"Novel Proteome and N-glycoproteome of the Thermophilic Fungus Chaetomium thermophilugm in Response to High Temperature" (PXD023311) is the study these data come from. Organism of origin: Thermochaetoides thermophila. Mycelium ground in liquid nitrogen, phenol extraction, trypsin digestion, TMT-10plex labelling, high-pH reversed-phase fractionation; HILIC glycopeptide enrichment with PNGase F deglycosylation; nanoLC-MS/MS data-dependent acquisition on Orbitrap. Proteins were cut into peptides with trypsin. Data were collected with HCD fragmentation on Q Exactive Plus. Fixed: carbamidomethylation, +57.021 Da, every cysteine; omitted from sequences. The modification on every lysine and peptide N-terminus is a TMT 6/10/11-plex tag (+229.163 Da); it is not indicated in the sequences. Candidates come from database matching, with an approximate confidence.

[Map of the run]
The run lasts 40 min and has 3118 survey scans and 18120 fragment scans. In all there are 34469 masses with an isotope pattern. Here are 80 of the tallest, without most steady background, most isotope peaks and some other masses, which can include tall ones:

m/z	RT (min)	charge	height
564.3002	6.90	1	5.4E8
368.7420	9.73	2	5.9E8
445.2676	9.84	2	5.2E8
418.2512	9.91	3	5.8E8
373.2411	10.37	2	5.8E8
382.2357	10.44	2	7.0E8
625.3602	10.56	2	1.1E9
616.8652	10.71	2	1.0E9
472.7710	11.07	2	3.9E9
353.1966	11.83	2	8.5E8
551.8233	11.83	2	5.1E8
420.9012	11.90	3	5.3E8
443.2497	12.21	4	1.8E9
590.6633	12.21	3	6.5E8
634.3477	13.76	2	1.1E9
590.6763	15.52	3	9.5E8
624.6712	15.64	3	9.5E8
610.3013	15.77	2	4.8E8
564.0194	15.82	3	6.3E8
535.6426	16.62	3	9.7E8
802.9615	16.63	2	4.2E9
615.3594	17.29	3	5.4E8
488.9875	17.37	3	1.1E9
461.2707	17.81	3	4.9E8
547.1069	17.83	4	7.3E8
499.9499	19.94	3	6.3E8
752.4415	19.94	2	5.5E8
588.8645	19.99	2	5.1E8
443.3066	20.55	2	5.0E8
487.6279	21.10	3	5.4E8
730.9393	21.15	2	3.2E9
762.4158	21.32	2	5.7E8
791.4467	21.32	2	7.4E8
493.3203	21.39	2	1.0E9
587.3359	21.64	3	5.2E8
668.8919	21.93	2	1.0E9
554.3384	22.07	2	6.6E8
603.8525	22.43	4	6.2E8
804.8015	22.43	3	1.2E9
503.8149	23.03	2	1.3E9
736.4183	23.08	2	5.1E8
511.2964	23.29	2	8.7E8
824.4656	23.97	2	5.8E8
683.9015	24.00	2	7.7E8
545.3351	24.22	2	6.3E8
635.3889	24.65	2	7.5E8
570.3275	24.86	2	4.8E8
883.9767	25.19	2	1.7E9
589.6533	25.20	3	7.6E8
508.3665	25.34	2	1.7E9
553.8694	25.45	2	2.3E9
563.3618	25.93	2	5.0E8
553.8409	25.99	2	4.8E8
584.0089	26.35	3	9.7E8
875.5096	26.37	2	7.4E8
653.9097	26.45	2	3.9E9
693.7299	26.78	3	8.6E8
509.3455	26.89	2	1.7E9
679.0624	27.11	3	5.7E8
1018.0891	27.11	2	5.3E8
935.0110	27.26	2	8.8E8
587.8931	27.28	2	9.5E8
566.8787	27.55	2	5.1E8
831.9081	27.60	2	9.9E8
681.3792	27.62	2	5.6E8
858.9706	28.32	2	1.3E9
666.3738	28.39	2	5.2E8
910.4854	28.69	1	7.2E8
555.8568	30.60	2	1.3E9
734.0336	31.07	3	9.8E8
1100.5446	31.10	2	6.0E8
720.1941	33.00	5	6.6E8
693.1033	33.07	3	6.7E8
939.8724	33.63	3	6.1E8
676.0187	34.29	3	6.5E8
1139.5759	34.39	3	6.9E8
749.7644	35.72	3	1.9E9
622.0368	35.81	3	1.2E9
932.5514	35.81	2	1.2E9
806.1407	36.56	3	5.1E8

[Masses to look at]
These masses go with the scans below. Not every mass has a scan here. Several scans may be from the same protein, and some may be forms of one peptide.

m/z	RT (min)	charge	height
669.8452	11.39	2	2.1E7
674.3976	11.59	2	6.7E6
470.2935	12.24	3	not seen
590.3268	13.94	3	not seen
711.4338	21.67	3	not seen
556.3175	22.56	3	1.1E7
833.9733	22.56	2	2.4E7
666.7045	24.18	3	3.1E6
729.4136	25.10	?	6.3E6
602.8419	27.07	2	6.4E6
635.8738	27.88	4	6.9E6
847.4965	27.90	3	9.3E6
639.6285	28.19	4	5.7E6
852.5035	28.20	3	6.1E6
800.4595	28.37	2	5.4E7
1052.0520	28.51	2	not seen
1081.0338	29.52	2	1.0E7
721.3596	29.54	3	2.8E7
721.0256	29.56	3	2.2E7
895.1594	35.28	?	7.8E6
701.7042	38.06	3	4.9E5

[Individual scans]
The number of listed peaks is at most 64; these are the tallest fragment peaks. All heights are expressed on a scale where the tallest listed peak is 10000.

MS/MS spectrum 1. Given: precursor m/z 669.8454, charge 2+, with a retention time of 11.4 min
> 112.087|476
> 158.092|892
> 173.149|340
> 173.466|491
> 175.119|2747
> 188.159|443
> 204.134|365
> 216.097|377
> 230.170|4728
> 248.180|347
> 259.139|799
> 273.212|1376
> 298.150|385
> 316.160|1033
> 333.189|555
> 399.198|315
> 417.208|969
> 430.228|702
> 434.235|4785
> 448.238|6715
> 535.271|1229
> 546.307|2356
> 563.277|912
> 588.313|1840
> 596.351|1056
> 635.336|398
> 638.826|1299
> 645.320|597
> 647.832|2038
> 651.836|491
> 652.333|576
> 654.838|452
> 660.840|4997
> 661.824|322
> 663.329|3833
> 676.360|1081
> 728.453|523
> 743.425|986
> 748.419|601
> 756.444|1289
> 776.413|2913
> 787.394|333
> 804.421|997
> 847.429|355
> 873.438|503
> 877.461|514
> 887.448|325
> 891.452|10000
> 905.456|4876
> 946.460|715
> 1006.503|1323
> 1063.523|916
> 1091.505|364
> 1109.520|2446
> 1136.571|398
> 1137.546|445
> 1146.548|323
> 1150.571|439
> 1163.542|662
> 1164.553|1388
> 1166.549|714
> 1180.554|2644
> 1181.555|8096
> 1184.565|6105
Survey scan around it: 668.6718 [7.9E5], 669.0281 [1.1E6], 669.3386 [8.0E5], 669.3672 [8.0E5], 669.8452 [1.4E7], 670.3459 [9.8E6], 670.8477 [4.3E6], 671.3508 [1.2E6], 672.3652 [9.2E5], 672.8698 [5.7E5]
Candidates: {"W[+31.9898]SQIETGTR": 0.90}
From: FAD-binding PCMH-type domain-containing protein (CTHT_0069200, G0SH96, Chaetomium thermophilum)
Peak annotations:
y8	891.452
b1	448.238
prec-H2O++	660.840
b5	905.456
y4	434.235
cleaved tag	230.170
b3	663.329
b4	776.413
y1	175.119
b6	1006.503
b2	535.271
y6	676.360
y3-NH3	316.160
y7	804.421
y4-NH3	417.208
b7	1063.523
y5	563.277
y1-NH3	158.092
y2-NH3	259.139
a4	748.419
b3-H2O	645.320
y3	333.189
a5	877.461
y8-H2O	873.438
immonium R-NH3	112.087
a3	635.336
SQ internal	216.097
y7-NH3	787.394
b5-H2O	887.448

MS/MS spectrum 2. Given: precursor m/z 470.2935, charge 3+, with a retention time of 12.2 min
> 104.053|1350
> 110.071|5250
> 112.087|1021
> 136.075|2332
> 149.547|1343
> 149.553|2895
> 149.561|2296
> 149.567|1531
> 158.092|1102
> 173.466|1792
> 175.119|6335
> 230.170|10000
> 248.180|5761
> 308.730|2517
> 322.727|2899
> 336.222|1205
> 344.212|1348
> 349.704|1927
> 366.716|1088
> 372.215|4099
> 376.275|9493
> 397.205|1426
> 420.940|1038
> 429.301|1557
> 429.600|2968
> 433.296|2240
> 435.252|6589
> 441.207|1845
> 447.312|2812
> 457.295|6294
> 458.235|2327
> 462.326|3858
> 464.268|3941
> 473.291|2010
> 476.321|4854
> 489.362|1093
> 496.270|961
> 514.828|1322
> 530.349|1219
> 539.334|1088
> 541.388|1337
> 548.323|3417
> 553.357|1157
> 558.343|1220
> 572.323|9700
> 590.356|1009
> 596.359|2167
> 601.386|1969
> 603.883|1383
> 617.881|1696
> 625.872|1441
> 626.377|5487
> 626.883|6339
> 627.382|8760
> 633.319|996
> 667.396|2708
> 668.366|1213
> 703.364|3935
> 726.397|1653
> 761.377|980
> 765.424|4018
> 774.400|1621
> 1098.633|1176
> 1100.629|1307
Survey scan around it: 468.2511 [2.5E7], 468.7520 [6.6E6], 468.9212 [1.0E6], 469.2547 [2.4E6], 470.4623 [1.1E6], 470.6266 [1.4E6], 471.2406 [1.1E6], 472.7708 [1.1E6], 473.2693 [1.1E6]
Candidates: {"GKPPLPGER": 0.90}
From: Small ribosomal subunit protein mS29 (CTHT_0057250, G0SCH5, Chaetomium thermophilum)
Peak annotations:
cleaved tag	230.170
y1	175.119
b5++	476.321
y7	765.424
b2++	322.727
y4	458.235
y4-NH3	441.207
b8++	617.881
y6	668.366
b7++	553.357
y1-NH3	158.092
immonium R-NH3	112.087

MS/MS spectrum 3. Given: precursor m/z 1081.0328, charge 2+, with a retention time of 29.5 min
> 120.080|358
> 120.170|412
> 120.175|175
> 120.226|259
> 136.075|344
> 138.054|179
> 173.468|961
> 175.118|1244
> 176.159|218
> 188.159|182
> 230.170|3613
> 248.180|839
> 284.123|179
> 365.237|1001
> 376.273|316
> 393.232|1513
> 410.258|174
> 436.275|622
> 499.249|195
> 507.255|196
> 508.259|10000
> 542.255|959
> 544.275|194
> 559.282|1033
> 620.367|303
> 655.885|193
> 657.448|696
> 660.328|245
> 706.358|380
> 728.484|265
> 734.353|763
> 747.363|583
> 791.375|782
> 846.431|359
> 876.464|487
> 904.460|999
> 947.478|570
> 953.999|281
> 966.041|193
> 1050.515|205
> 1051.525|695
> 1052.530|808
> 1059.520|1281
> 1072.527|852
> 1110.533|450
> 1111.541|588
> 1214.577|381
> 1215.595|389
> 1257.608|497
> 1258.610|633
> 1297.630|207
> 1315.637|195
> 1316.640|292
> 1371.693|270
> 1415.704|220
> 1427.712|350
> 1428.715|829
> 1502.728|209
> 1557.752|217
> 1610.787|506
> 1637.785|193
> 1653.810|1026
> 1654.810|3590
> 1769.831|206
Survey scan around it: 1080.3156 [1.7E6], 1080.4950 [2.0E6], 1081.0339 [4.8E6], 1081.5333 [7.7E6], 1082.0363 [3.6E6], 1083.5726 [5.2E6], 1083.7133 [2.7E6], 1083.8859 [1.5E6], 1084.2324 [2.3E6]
Candidates: {"YDPEGLFYTVSTPGTER": 0.99}
From: FAD-binding PCMH-type domain-containing protein (CTHT_0069200, G0SH96, Chaetomium thermophilum)
Peak annotations:
b2	508.259
cleaved tag	230.170
b1	393.232
y1	175.118
y5	559.282
y15	1653.810
a1	365.237
b6	904.460
y5-NH3	542.255
prec-NH3++	1072.527
b7 isotope	1052.530
b5	791.375
b4	734.353
b7	1051.525
y11 isotope	1258.610
y10 isotope	1111.541
y7	747.363
y9	947.478
y11	1257.608
a6	876.464
y10	1110.533
a4	706.358
y8	846.431
immonium F	120.080
y13	1427.712
immonium Y	136.075
b9 isotope	1316.640
y6	660.328
b9-H2O	1297.630
b9	1315.637
PEGLF internal	544.275
PEG internal	284.123

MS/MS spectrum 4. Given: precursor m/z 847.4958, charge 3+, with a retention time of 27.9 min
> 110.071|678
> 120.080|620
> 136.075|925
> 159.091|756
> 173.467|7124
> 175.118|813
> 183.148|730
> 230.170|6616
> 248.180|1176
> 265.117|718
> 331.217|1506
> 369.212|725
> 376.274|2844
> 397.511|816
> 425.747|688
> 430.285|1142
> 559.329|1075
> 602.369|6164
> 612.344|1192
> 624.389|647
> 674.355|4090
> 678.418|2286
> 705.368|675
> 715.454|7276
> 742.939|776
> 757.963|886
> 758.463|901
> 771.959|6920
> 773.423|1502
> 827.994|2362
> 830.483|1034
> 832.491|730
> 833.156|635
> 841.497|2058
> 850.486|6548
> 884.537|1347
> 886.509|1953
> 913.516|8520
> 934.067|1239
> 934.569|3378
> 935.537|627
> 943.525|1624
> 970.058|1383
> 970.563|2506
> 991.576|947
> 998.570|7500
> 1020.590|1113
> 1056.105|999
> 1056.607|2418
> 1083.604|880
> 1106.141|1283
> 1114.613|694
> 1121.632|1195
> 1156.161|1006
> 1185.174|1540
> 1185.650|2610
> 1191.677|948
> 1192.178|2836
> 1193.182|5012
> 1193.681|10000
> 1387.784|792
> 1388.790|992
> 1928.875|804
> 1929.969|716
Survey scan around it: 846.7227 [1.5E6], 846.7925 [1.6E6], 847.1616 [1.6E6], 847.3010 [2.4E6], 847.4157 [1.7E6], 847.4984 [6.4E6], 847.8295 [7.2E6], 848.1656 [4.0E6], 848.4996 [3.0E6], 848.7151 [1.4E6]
Candidates: {"TVEDVLGLEKPADLPEK": 0.99}
From: Transmembrane protein (CTHT_0012080, G0S123, Chaetomium thermophilum)
Peak annotations:
b13++	913.516
y7	998.570
y4	715.454
b10++	771.959
cleaved tag	230.170
y3	602.369
b4	674.355
y1	376.274
b9	1185.650
b14++ isotope	970.563
b8	1056.607
y11++	827.994
y8++	678.418
prec-H2O+++	841.497
b6	886.509
b7	943.525
b1	331.217
b5	773.423
b14++	970.058
y12++	884.537
y13++	934.067
b2	430.285
b3	559.329
y5	830.483
y15++	1056.105
y14++	991.576
y9++	742.939

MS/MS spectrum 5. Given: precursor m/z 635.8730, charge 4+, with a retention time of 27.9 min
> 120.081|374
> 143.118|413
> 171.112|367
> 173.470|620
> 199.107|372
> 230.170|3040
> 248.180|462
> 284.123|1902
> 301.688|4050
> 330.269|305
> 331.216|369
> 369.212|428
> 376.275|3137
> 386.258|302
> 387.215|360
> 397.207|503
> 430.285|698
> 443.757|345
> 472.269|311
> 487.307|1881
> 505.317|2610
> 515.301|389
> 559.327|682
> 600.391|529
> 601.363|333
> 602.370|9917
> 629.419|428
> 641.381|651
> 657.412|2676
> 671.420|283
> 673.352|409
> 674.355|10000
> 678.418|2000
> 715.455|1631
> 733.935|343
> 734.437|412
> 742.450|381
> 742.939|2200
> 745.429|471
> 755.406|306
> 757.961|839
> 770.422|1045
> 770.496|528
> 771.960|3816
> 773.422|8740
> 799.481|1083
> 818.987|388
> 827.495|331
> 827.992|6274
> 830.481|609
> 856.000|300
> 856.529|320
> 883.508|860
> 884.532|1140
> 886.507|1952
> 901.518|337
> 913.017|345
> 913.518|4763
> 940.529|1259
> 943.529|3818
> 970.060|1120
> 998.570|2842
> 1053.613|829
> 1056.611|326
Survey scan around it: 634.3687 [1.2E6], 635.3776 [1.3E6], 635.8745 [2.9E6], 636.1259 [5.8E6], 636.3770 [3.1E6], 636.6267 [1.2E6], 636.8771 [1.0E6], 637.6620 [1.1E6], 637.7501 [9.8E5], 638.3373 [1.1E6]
The same neutral mass as scan 4, at another charge and at about the same time. Recurring here: that scan's y3, y4, y5, y7, y8++, y9++, y11++ and y12++.
Candidates: {"TVEDVLGLEKPADLPEK": 0.99}
From: Transmembrane protein (CTHT_0012080, G0S123, Chaetomium thermophilum)
Peak annotations:
b4	674.355
y3	602.370
b5	773.422
y11++	827.992
b13++	913.518
y3++	301.688
b7	943.529
b10++	771.960
y1	376.275
cleaved tag	230.170
y7	998.570
GLEK internal	657.412
y2	505.317
y9++	742.939
y8++	678.418
b6	886.507
PAD internal	284.123
y2-H2O	487.307
y4	715.455
y12++	884.532
b14++	970.060
y10++	799.481
y6-H2O	883.508
b2	430.285
b3	559.327
KPAD internal	641.381
y5	830.481
LEK internal	600.391
PADL internal	397.207
a5	745.429
LG-CO internal	143.118
y9-H2O++ isotope	734.437
y11-H2O++	818.987
b1	331.216
LG internal	171.112
y9-H2O++	733.935
y6	901.518
b8	1056.611
b5-H2O	755.406
b12++	856.000

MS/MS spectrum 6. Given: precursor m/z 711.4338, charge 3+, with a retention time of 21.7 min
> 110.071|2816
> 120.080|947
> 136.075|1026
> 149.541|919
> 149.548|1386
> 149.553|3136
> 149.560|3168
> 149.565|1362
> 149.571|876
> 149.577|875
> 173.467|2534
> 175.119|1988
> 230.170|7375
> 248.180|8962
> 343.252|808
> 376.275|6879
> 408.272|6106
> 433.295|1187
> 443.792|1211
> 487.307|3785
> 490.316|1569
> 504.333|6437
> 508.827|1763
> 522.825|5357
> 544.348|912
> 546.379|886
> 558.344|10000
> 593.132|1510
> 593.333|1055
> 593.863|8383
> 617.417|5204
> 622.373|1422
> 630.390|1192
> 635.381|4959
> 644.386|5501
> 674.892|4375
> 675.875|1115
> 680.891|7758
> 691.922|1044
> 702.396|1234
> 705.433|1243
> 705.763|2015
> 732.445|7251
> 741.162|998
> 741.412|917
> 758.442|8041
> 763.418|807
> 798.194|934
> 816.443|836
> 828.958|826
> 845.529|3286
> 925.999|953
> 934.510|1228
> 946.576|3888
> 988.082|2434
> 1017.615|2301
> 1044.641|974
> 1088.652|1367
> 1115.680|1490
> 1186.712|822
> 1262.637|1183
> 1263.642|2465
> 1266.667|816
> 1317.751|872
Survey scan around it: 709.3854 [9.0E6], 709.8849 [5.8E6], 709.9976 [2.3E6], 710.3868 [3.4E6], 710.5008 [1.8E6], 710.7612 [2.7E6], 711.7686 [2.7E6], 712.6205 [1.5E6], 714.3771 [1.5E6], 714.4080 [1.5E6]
Candidates: {"KLDASAAATLDIQK": 0.99}
From: Transaldolase (CTHT_0013420, G0S1F6, Chaetomium thermophilum)
Peak annotations:
b7++	558.344
b8++	593.863
b11++	758.442
cleaved tag	230.170
y4	732.445
y1	376.275
y2	504.333
b3++	408.272
b9++	644.386
b6++	522.825
y3	617.417
b9-H2O++	635.381
y6	946.576
b5++	487.307
y5	845.529
y7	1017.615
prec-NH3+++	705.763
b7	1115.680
y8	1088.652
prec-H2O+++	705.433
b4++	443.792
b10-H2O++	691.922
b6	1044.641
y11	1317.751
b8	1186.712

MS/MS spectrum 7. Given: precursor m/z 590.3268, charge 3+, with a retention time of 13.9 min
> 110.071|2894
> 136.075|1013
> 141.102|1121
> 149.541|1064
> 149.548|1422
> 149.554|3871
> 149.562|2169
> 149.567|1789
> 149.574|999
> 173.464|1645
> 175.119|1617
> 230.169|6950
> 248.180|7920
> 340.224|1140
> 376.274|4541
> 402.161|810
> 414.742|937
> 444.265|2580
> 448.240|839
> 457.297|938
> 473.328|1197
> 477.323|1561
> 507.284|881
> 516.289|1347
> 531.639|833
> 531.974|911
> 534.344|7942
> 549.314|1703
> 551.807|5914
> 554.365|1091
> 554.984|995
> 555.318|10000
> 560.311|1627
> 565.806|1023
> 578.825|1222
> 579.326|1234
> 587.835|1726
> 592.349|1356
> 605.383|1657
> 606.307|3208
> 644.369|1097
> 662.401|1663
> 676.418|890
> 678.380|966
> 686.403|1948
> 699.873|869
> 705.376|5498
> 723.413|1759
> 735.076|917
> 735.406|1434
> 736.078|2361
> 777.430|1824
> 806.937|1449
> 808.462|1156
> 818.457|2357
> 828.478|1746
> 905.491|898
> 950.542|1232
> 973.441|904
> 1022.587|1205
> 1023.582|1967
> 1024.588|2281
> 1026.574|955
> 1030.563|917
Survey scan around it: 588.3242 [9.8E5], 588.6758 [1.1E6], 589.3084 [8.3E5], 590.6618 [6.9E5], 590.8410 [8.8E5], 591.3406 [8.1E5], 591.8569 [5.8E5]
Candidates: no confident match

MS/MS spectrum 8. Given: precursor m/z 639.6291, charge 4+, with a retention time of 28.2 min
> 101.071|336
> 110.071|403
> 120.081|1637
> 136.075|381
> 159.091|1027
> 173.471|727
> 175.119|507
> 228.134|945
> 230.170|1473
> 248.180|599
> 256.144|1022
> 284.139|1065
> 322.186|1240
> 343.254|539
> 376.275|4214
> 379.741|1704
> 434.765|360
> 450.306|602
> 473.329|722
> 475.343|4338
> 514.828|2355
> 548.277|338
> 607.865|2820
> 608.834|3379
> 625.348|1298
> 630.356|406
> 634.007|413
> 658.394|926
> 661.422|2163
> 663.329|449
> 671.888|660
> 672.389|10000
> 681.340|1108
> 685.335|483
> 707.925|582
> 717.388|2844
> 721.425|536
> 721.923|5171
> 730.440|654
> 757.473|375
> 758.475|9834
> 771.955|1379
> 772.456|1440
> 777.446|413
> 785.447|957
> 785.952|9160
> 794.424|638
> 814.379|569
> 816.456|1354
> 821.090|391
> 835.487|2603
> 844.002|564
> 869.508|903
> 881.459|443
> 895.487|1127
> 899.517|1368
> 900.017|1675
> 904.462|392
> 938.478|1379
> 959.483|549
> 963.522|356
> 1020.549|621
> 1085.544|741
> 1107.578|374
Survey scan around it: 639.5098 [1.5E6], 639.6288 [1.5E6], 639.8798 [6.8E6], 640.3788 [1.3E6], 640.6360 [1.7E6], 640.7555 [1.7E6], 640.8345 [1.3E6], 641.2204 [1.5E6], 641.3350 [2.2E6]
Candidates: {"IAQKEWEVQVQPWVK": 0.99}
From: H/ACA ribonucleoprotein complex subunit 2 (CTHT_0063460, G0SEE5, Chaetomium thermophilum)
Peak annotations:
b7++	672.389
y4	758.475
b9++	785.952
b8++	721.923
y2	475.343
y1	376.275
b6++	607.865
b10++	835.487
b5++	514.828
y3	661.422
y4++	379.741
b11++ isotope	900.017
cleaved tag	230.170
b11++	899.517
PW internal	284.139
immonium W	159.091
PW-CO internal	256.144
VQ internal	228.134
y5-NH3	869.508
b4++	450.306
b1	343.254
b9-NH3++	777.446
immonium Q	101.071

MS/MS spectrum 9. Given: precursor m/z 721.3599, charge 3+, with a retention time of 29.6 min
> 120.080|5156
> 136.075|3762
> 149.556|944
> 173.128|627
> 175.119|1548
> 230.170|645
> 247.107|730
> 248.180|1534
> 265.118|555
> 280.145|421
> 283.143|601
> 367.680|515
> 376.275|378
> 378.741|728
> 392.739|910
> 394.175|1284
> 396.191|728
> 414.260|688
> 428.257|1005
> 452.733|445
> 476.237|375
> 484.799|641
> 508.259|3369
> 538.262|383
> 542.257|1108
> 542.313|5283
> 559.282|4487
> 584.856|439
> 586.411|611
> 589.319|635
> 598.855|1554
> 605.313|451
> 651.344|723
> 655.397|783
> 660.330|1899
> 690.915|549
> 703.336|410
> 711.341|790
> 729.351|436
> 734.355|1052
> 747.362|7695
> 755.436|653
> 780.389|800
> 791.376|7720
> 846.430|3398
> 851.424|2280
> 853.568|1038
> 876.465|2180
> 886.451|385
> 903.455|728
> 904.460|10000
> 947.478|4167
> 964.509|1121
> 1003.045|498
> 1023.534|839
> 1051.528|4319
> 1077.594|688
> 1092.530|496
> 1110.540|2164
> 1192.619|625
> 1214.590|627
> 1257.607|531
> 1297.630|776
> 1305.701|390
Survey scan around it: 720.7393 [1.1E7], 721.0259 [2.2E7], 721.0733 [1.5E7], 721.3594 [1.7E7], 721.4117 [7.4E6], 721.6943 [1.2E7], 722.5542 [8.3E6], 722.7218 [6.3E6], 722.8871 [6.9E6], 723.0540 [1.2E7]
Candidates: {"YDPEGLFYTVSTPGTER via the M+1 peak": 0.99}
From: FAD-binding PCMH-type domain-containing protein (CTHT_0069200, G0SH96, Chaetomium thermophilum)
Peak annotations:
b6	904.460
b5	791.376
y7	747.362
immonium F	120.080
y5	559.282
b7	1051.528
y9	947.478
immonium Y	136.075
y8	846.430
b2	508.259
a6	876.465
y10	1110.540
y6	660.330
y1	175.119
y5-NH3	542.257
b4	734.355
a7	1023.534
b9-H2O	1297.630
YT-H2O internal	247.107
cleaved tag	230.170
b8	1214.590
YT internal	265.118
y11	1257.607
y10-H2O	1092.530
b3	605.313
y7-H2O	729.351
y5++	280.145
b6-H2O	886.451

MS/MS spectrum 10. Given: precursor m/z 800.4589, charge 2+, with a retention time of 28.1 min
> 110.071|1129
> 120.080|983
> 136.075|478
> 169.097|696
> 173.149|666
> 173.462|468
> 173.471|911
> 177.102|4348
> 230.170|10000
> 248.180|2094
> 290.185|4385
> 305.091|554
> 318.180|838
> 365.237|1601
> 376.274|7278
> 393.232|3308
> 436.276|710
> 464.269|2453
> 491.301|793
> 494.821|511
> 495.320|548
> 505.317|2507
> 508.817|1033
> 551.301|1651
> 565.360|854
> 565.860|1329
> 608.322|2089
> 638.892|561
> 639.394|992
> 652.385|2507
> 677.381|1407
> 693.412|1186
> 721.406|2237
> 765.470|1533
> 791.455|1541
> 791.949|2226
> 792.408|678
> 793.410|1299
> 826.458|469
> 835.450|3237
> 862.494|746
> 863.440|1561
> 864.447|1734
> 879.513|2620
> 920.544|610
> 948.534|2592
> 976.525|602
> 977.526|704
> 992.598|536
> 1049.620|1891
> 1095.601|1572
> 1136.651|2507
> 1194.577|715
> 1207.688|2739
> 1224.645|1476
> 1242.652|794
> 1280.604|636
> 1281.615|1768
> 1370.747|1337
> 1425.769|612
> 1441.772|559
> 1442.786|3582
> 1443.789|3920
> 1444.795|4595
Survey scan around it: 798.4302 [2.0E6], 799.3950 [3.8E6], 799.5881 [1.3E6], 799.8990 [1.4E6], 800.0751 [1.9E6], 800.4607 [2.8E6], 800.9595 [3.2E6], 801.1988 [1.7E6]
Candidates: {"YASGINLFEK": 0.99}
From: Bud site selection protein (CTHT_0035890, G0S724, Chaetomium thermophilum)
Peak annotations:
cleaved tag	230.170
y1	376.274
b1	393.232
b6	835.450
y9	1207.688
y5	879.513
b7	948.534
y2	505.317
y3	652.385
y8	1136.651
b2	464.269
b5	721.406
prec-NH3++	791.949
b4	608.322
y7	1049.620
b3	551.301
a1	365.237
b8	1095.601
prec-H2O++	791.455
y4	765.470
b9	1224.645
a5	693.412
immonium F	120.080
a2	436.276
a7	920.544
y6	992.598
immonium Y	136.075

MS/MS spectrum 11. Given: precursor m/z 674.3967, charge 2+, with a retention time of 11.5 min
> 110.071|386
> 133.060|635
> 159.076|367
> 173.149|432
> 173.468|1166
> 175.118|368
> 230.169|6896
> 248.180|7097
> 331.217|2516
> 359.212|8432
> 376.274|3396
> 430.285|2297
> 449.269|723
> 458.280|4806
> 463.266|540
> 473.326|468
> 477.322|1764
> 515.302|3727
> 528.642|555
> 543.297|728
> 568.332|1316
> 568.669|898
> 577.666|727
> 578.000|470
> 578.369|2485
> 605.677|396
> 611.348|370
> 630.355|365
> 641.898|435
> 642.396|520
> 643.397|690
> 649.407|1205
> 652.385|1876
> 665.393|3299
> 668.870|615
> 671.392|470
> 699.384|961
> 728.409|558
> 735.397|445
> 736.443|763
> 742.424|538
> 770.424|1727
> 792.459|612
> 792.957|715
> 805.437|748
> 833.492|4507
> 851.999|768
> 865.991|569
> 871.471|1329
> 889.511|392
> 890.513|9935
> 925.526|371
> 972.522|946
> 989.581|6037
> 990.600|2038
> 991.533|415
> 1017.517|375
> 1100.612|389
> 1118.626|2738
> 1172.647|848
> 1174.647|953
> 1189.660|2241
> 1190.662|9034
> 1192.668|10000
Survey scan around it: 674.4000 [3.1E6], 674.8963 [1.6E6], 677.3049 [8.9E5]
Candidates: {"EVGPSATTK": 0.99}
From: Bud site selection protein (CTHT_0035890, G0S724, Chaetomium thermophilum)
Peak annotations:
y7	890.513
b1	359.212
cleaved tag	230.169
y8	989.581
b2	458.280
y6	833.492
b3	515.302
y1	376.274
prec-H2O++	665.393
a1	331.217
y3	578.369
a2	430.285
y2	477.322
b6	770.424
b7	871.471
y4	649.407
b5	699.384
b8	972.522
y5	736.443
a6	742.424
a5	671.392
SA internal	159.076

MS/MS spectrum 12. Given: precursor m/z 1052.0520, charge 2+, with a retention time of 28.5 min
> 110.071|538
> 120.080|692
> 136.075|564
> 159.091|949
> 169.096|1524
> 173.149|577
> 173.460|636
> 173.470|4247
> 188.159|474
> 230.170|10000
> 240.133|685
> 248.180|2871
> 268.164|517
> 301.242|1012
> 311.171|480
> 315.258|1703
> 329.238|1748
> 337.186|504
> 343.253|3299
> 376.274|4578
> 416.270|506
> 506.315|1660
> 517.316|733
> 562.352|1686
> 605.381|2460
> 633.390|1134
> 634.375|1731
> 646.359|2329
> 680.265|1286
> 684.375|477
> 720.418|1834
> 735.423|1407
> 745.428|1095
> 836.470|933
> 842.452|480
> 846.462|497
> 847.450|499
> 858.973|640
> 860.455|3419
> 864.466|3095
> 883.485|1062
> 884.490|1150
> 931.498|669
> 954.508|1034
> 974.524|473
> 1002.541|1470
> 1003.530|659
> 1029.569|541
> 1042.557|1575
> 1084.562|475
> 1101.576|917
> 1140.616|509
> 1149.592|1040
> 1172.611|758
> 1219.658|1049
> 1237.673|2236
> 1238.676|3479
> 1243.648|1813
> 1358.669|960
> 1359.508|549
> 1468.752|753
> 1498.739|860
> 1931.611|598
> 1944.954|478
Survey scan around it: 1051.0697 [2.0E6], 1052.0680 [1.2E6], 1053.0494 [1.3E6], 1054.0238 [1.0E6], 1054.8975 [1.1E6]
Candidates: {"VSTEVDAAFSFDTQK": 0.99}
From: Transaldolase (CTHT_0013420, G0S1F6, Chaetomium thermophilum)
Peak annotations:
cleaved tag	230.170
y1	376.274
b6	860.455
y3	605.381
b4	646.359
y9	1243.648
b1	329.238
b5	745.428
b9	1149.592
y6	954.508
a1	301.242
y10	1358.669
y7	1101.576
b12	1498.739
y8	1172.611
b3	517.316
immonium F	120.080
b7	931.498
b2	416.270
b6-H2O	842.452
Probably mixed in: LYQTEPSGIYSAWK/2 at m/z 1051.07, with b2 506.315, y2 562.352, y3 633.390, b3 634.375, y4 720.418, b4 735.423, b5 864.466, y5 883.485, y8 1140.616, y9 1237.673, b11 1468.752

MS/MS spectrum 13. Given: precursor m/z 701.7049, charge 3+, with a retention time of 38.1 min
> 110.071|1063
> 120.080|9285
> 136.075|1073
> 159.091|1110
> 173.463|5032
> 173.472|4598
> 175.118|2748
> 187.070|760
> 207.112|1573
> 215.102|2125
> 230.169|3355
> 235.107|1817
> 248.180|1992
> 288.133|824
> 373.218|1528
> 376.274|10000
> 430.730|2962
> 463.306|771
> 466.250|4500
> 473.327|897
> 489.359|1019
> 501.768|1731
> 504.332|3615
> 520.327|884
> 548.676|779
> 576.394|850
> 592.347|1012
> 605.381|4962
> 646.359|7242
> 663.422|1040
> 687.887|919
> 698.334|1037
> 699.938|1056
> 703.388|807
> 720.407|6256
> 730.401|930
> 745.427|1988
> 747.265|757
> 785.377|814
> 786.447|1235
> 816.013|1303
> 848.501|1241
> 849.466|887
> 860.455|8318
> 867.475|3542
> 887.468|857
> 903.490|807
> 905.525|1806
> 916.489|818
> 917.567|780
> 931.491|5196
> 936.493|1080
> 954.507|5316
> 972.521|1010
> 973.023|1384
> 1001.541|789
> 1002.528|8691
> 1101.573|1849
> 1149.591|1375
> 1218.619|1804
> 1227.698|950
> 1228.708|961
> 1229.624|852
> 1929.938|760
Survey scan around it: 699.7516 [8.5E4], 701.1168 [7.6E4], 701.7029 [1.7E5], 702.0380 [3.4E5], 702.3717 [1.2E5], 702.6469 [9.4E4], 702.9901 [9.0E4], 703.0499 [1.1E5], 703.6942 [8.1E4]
Same neutral mass as scan 12, at another charge, but 10 min later. Shared peaks include scan 12's b5, b6, b7, b9, y1, y3, y6 and y7.
Candidates: {"VSTEVDAAFSFDTQK": 0.99}
From: Transaldolase (CTHT_0013420, G0S1F6, Chaetomium thermophilum)
Peak annotations:
y1	376.274
immonium F	120.080
b8	1002.528
b6	860.455
b4	646.359
y4	720.407
y6	954.507
b7	931.491
y3	605.381
y2	504.332
y5	867.475
cleaved tag	230.169
VD internal	215.102
b5	745.427
y7	1101.573
FS internal	235.107
b10-H2O	1218.619
FS-CO internal	207.112
b9	1149.591
y6-H2O	936.493
y5-H2O	849.466
y12-NH3++	785.377
a7	903.490
DA internal	187.070

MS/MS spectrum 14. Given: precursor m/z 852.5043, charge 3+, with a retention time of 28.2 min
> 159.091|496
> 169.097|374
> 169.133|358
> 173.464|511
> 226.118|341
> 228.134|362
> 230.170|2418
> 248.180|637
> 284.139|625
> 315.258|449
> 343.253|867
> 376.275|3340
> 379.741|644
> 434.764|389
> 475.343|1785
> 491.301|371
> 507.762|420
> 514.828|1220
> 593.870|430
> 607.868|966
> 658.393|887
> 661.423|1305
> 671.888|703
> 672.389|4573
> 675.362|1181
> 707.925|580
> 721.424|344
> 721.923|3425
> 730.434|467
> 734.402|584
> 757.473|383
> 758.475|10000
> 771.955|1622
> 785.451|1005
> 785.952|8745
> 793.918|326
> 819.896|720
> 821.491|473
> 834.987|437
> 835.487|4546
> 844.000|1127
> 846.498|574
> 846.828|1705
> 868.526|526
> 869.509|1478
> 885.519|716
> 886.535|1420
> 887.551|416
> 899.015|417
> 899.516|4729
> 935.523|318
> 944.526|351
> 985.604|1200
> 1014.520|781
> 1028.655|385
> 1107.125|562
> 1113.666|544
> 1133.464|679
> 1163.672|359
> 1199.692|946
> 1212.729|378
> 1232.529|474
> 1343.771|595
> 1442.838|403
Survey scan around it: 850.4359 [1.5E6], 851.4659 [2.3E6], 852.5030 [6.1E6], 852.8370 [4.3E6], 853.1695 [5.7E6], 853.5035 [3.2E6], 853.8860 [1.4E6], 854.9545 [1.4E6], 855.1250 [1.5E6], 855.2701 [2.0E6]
The same neutral mass as scan 8, at another charge and at about the same time. Recurring here: that scan's b9++, b10++, b11++, y1, y2, y3, y4 and y4++.
Candidates: {"IAQKEWEVQVQPWVK": 0.99}
From: H/ACA ribonucleoprotein complex subunit 2 (CTHT_0063460, G0SEE5, Chaetomium thermophilum)
Peak annotations:
y4	758.475
b9++	785.952
b11++	899.516
b7++	672.389
b10++	835.487
b8++	721.923
y1	376.275
cleaved tag	230.170
y2	475.343
prec-NH3+++	846.828
y5-NH3	869.509
y5	886.535
y3	661.423
b5++	514.828
y6	985.604
b6++	607.868
b1	343.253
y4++	379.741
PW internal	284.139
b7	1343.771
prec-H2O+++	846.498
y14++	1107.125
y7	1113.666
immonium W	159.091
a1	315.258
b8	1442.838
b5	1028.655
y8	1212.729
VQ internal	228.134
QP internal	226.118

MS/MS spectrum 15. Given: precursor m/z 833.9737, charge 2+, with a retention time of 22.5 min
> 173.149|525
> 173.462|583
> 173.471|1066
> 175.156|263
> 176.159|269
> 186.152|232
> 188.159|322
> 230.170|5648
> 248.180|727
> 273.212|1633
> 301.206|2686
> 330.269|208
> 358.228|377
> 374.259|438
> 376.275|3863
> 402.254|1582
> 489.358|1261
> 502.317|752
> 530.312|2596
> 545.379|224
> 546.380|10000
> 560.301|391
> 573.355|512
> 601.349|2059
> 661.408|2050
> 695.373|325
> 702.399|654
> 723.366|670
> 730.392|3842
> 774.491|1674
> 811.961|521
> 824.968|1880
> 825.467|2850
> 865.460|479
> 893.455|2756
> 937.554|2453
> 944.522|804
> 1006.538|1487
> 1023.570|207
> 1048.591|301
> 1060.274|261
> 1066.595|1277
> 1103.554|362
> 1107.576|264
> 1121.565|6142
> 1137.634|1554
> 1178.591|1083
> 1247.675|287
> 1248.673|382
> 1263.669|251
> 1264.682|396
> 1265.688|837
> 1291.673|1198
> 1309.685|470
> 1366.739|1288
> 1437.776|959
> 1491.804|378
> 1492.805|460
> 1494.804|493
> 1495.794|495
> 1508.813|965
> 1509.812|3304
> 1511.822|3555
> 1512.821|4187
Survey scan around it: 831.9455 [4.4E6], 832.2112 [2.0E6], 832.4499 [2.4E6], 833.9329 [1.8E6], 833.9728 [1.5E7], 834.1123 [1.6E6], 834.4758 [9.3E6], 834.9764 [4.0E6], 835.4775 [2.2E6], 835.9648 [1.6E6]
Candidates: {"ATQAEYLDGLK": 0.99}
From: H/ACA ribonucleoprotein complex subunit 2 (CTHT_0063460, G0SEE5, Chaetomium thermophilum)
Peak annotations:
y3	546.380
b8	1121.565
cleaved tag	230.170
y1	376.275
b5	730.392
prec-NH3++	825.467
b6	893.455
b1	301.206
b3	530.312
y6	937.554
b4	601.349
y4	661.408
prec-H2O++	824.968
y5	774.491
a1	273.212
b2	402.254
y8	1137.634
b7	1006.538
y10	1366.739
y7	1066.595
y2	489.358
b10	1291.673
b9	1178.591
y9	1265.688
a3	502.317
a5	702.399
a4	573.355
a6	865.460
a2	374.259
y9-NH3	1248.673
b8-H2O	1103.554
y7-H2O	1048.591
y9-H2O	1247.675
a10	1263.669

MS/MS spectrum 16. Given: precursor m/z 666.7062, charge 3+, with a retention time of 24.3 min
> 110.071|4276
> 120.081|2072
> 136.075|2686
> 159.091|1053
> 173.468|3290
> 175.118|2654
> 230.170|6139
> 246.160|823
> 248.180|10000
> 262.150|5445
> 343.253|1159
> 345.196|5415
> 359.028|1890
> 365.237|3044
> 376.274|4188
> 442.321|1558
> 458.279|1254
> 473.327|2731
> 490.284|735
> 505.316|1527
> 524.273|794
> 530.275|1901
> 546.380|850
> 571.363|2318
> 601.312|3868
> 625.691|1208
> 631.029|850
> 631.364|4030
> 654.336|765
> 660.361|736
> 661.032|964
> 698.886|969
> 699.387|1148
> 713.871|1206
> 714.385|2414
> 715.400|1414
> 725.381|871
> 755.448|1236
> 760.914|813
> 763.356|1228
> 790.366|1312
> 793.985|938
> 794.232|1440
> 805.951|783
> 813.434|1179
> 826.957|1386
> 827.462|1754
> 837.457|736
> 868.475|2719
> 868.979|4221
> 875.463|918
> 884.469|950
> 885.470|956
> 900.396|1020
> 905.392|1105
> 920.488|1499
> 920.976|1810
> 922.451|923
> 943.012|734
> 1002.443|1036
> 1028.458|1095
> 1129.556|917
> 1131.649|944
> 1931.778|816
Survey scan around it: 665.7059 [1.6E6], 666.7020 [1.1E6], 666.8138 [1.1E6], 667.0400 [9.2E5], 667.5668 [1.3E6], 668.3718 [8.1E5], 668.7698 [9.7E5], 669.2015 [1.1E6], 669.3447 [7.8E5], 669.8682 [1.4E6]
Candidates: unknown

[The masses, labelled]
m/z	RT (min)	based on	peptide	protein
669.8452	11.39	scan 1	W[+31.9898]SQIETGTR	FAD-binding PCMH-type domain-containing protein (G0SH96)
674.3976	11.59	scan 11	EVGPSATTK	Bud site selection protein (G0S724)
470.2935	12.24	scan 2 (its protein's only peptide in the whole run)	GKPPLPGER	Small ribosomal subunit protein mS29 (G0SCH5) (rests on one peptide)
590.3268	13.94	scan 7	unassigned	-
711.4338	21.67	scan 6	KLDASAAATLDIQK	Transaldolase (G0S1F6)
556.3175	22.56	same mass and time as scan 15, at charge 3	ATQAEYLDGLK	H/ACA ribonucleoprotein complex subunit 2 (G0SEE5)
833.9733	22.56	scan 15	ATQAEYLDGLK	H/ACA ribonucleoprotein complex subunit 2 (G0SEE5)
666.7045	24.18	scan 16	unassigned	-
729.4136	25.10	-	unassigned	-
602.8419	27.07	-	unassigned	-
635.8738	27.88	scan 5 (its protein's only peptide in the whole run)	TVEDVLGLEKPADLPEK	Transmembrane protein (G0S123) (rests on one peptide)
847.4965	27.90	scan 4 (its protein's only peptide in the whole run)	TVEDVLGLEKPADLPEK	Transmembrane protein (G0S123) (rests on one peptide)
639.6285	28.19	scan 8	IAQKEWEVQVQPWVK	H/ACA ribonucleoprotein complex subunit 2 (G0SEE5)
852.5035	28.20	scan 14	IAQKEWEVQVQPWVK	H/ACA ribonucleoprotein complex subunit 2 (G0SEE5)
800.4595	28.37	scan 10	YASGINLFEK	Bud site selection protein (G0S724)
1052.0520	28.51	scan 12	VSTEVDAAFSFDTQK	Transaldolase (G0S1F6)
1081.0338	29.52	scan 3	YDPEGLFYTVSTPGTER	FAD-binding PCMH-type domain-containing protein (G0SH96)
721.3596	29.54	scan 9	YDPEGLFYTVSTPGTER via the M+1 peak	FAD-binding PCMH-type domain-containing protein (G0SH96)
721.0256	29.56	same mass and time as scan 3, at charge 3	YDPEGLFYTVSTPGTER	FAD-binding PCMH-type domain-containing protein (G0SH96)
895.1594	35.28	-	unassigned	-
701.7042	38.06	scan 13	VSTEVDAAFSFDTQK	Transaldolase (G0S1F6)

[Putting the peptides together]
- Scans 1, 3 and 9: 2 peptides of FAD-binding PCMH-type domain-containing protein (CTHT_0069200, G0SH96, Chaetomium thermophilum). These scans cover residues 573-598 of its 603 residues.
- Scans 6, 12 and 13: 2 peptides of Transaldolase (CTHT_0013420, G0S1F6, Chaetomium thermophilum). These scans cover residues 94-108 and 259-272 of its 321 residues.
- Scans 8, 14 and 15: 2 peptides of H/ACA ribonucleoprotein complex subunit 2 (CTHT_0063460, G0SEE5, Chaetomium thermophilum). These scans cover residues 241-251 and 256-270 of its 287 residues.
- Scans 10 and 11: 2 peptides of Bud site selection protein (CTHT_0035890, G0S724, Chaetomium thermophilum). These scans cover residues 79-87 and 221-230 of its 694 residues.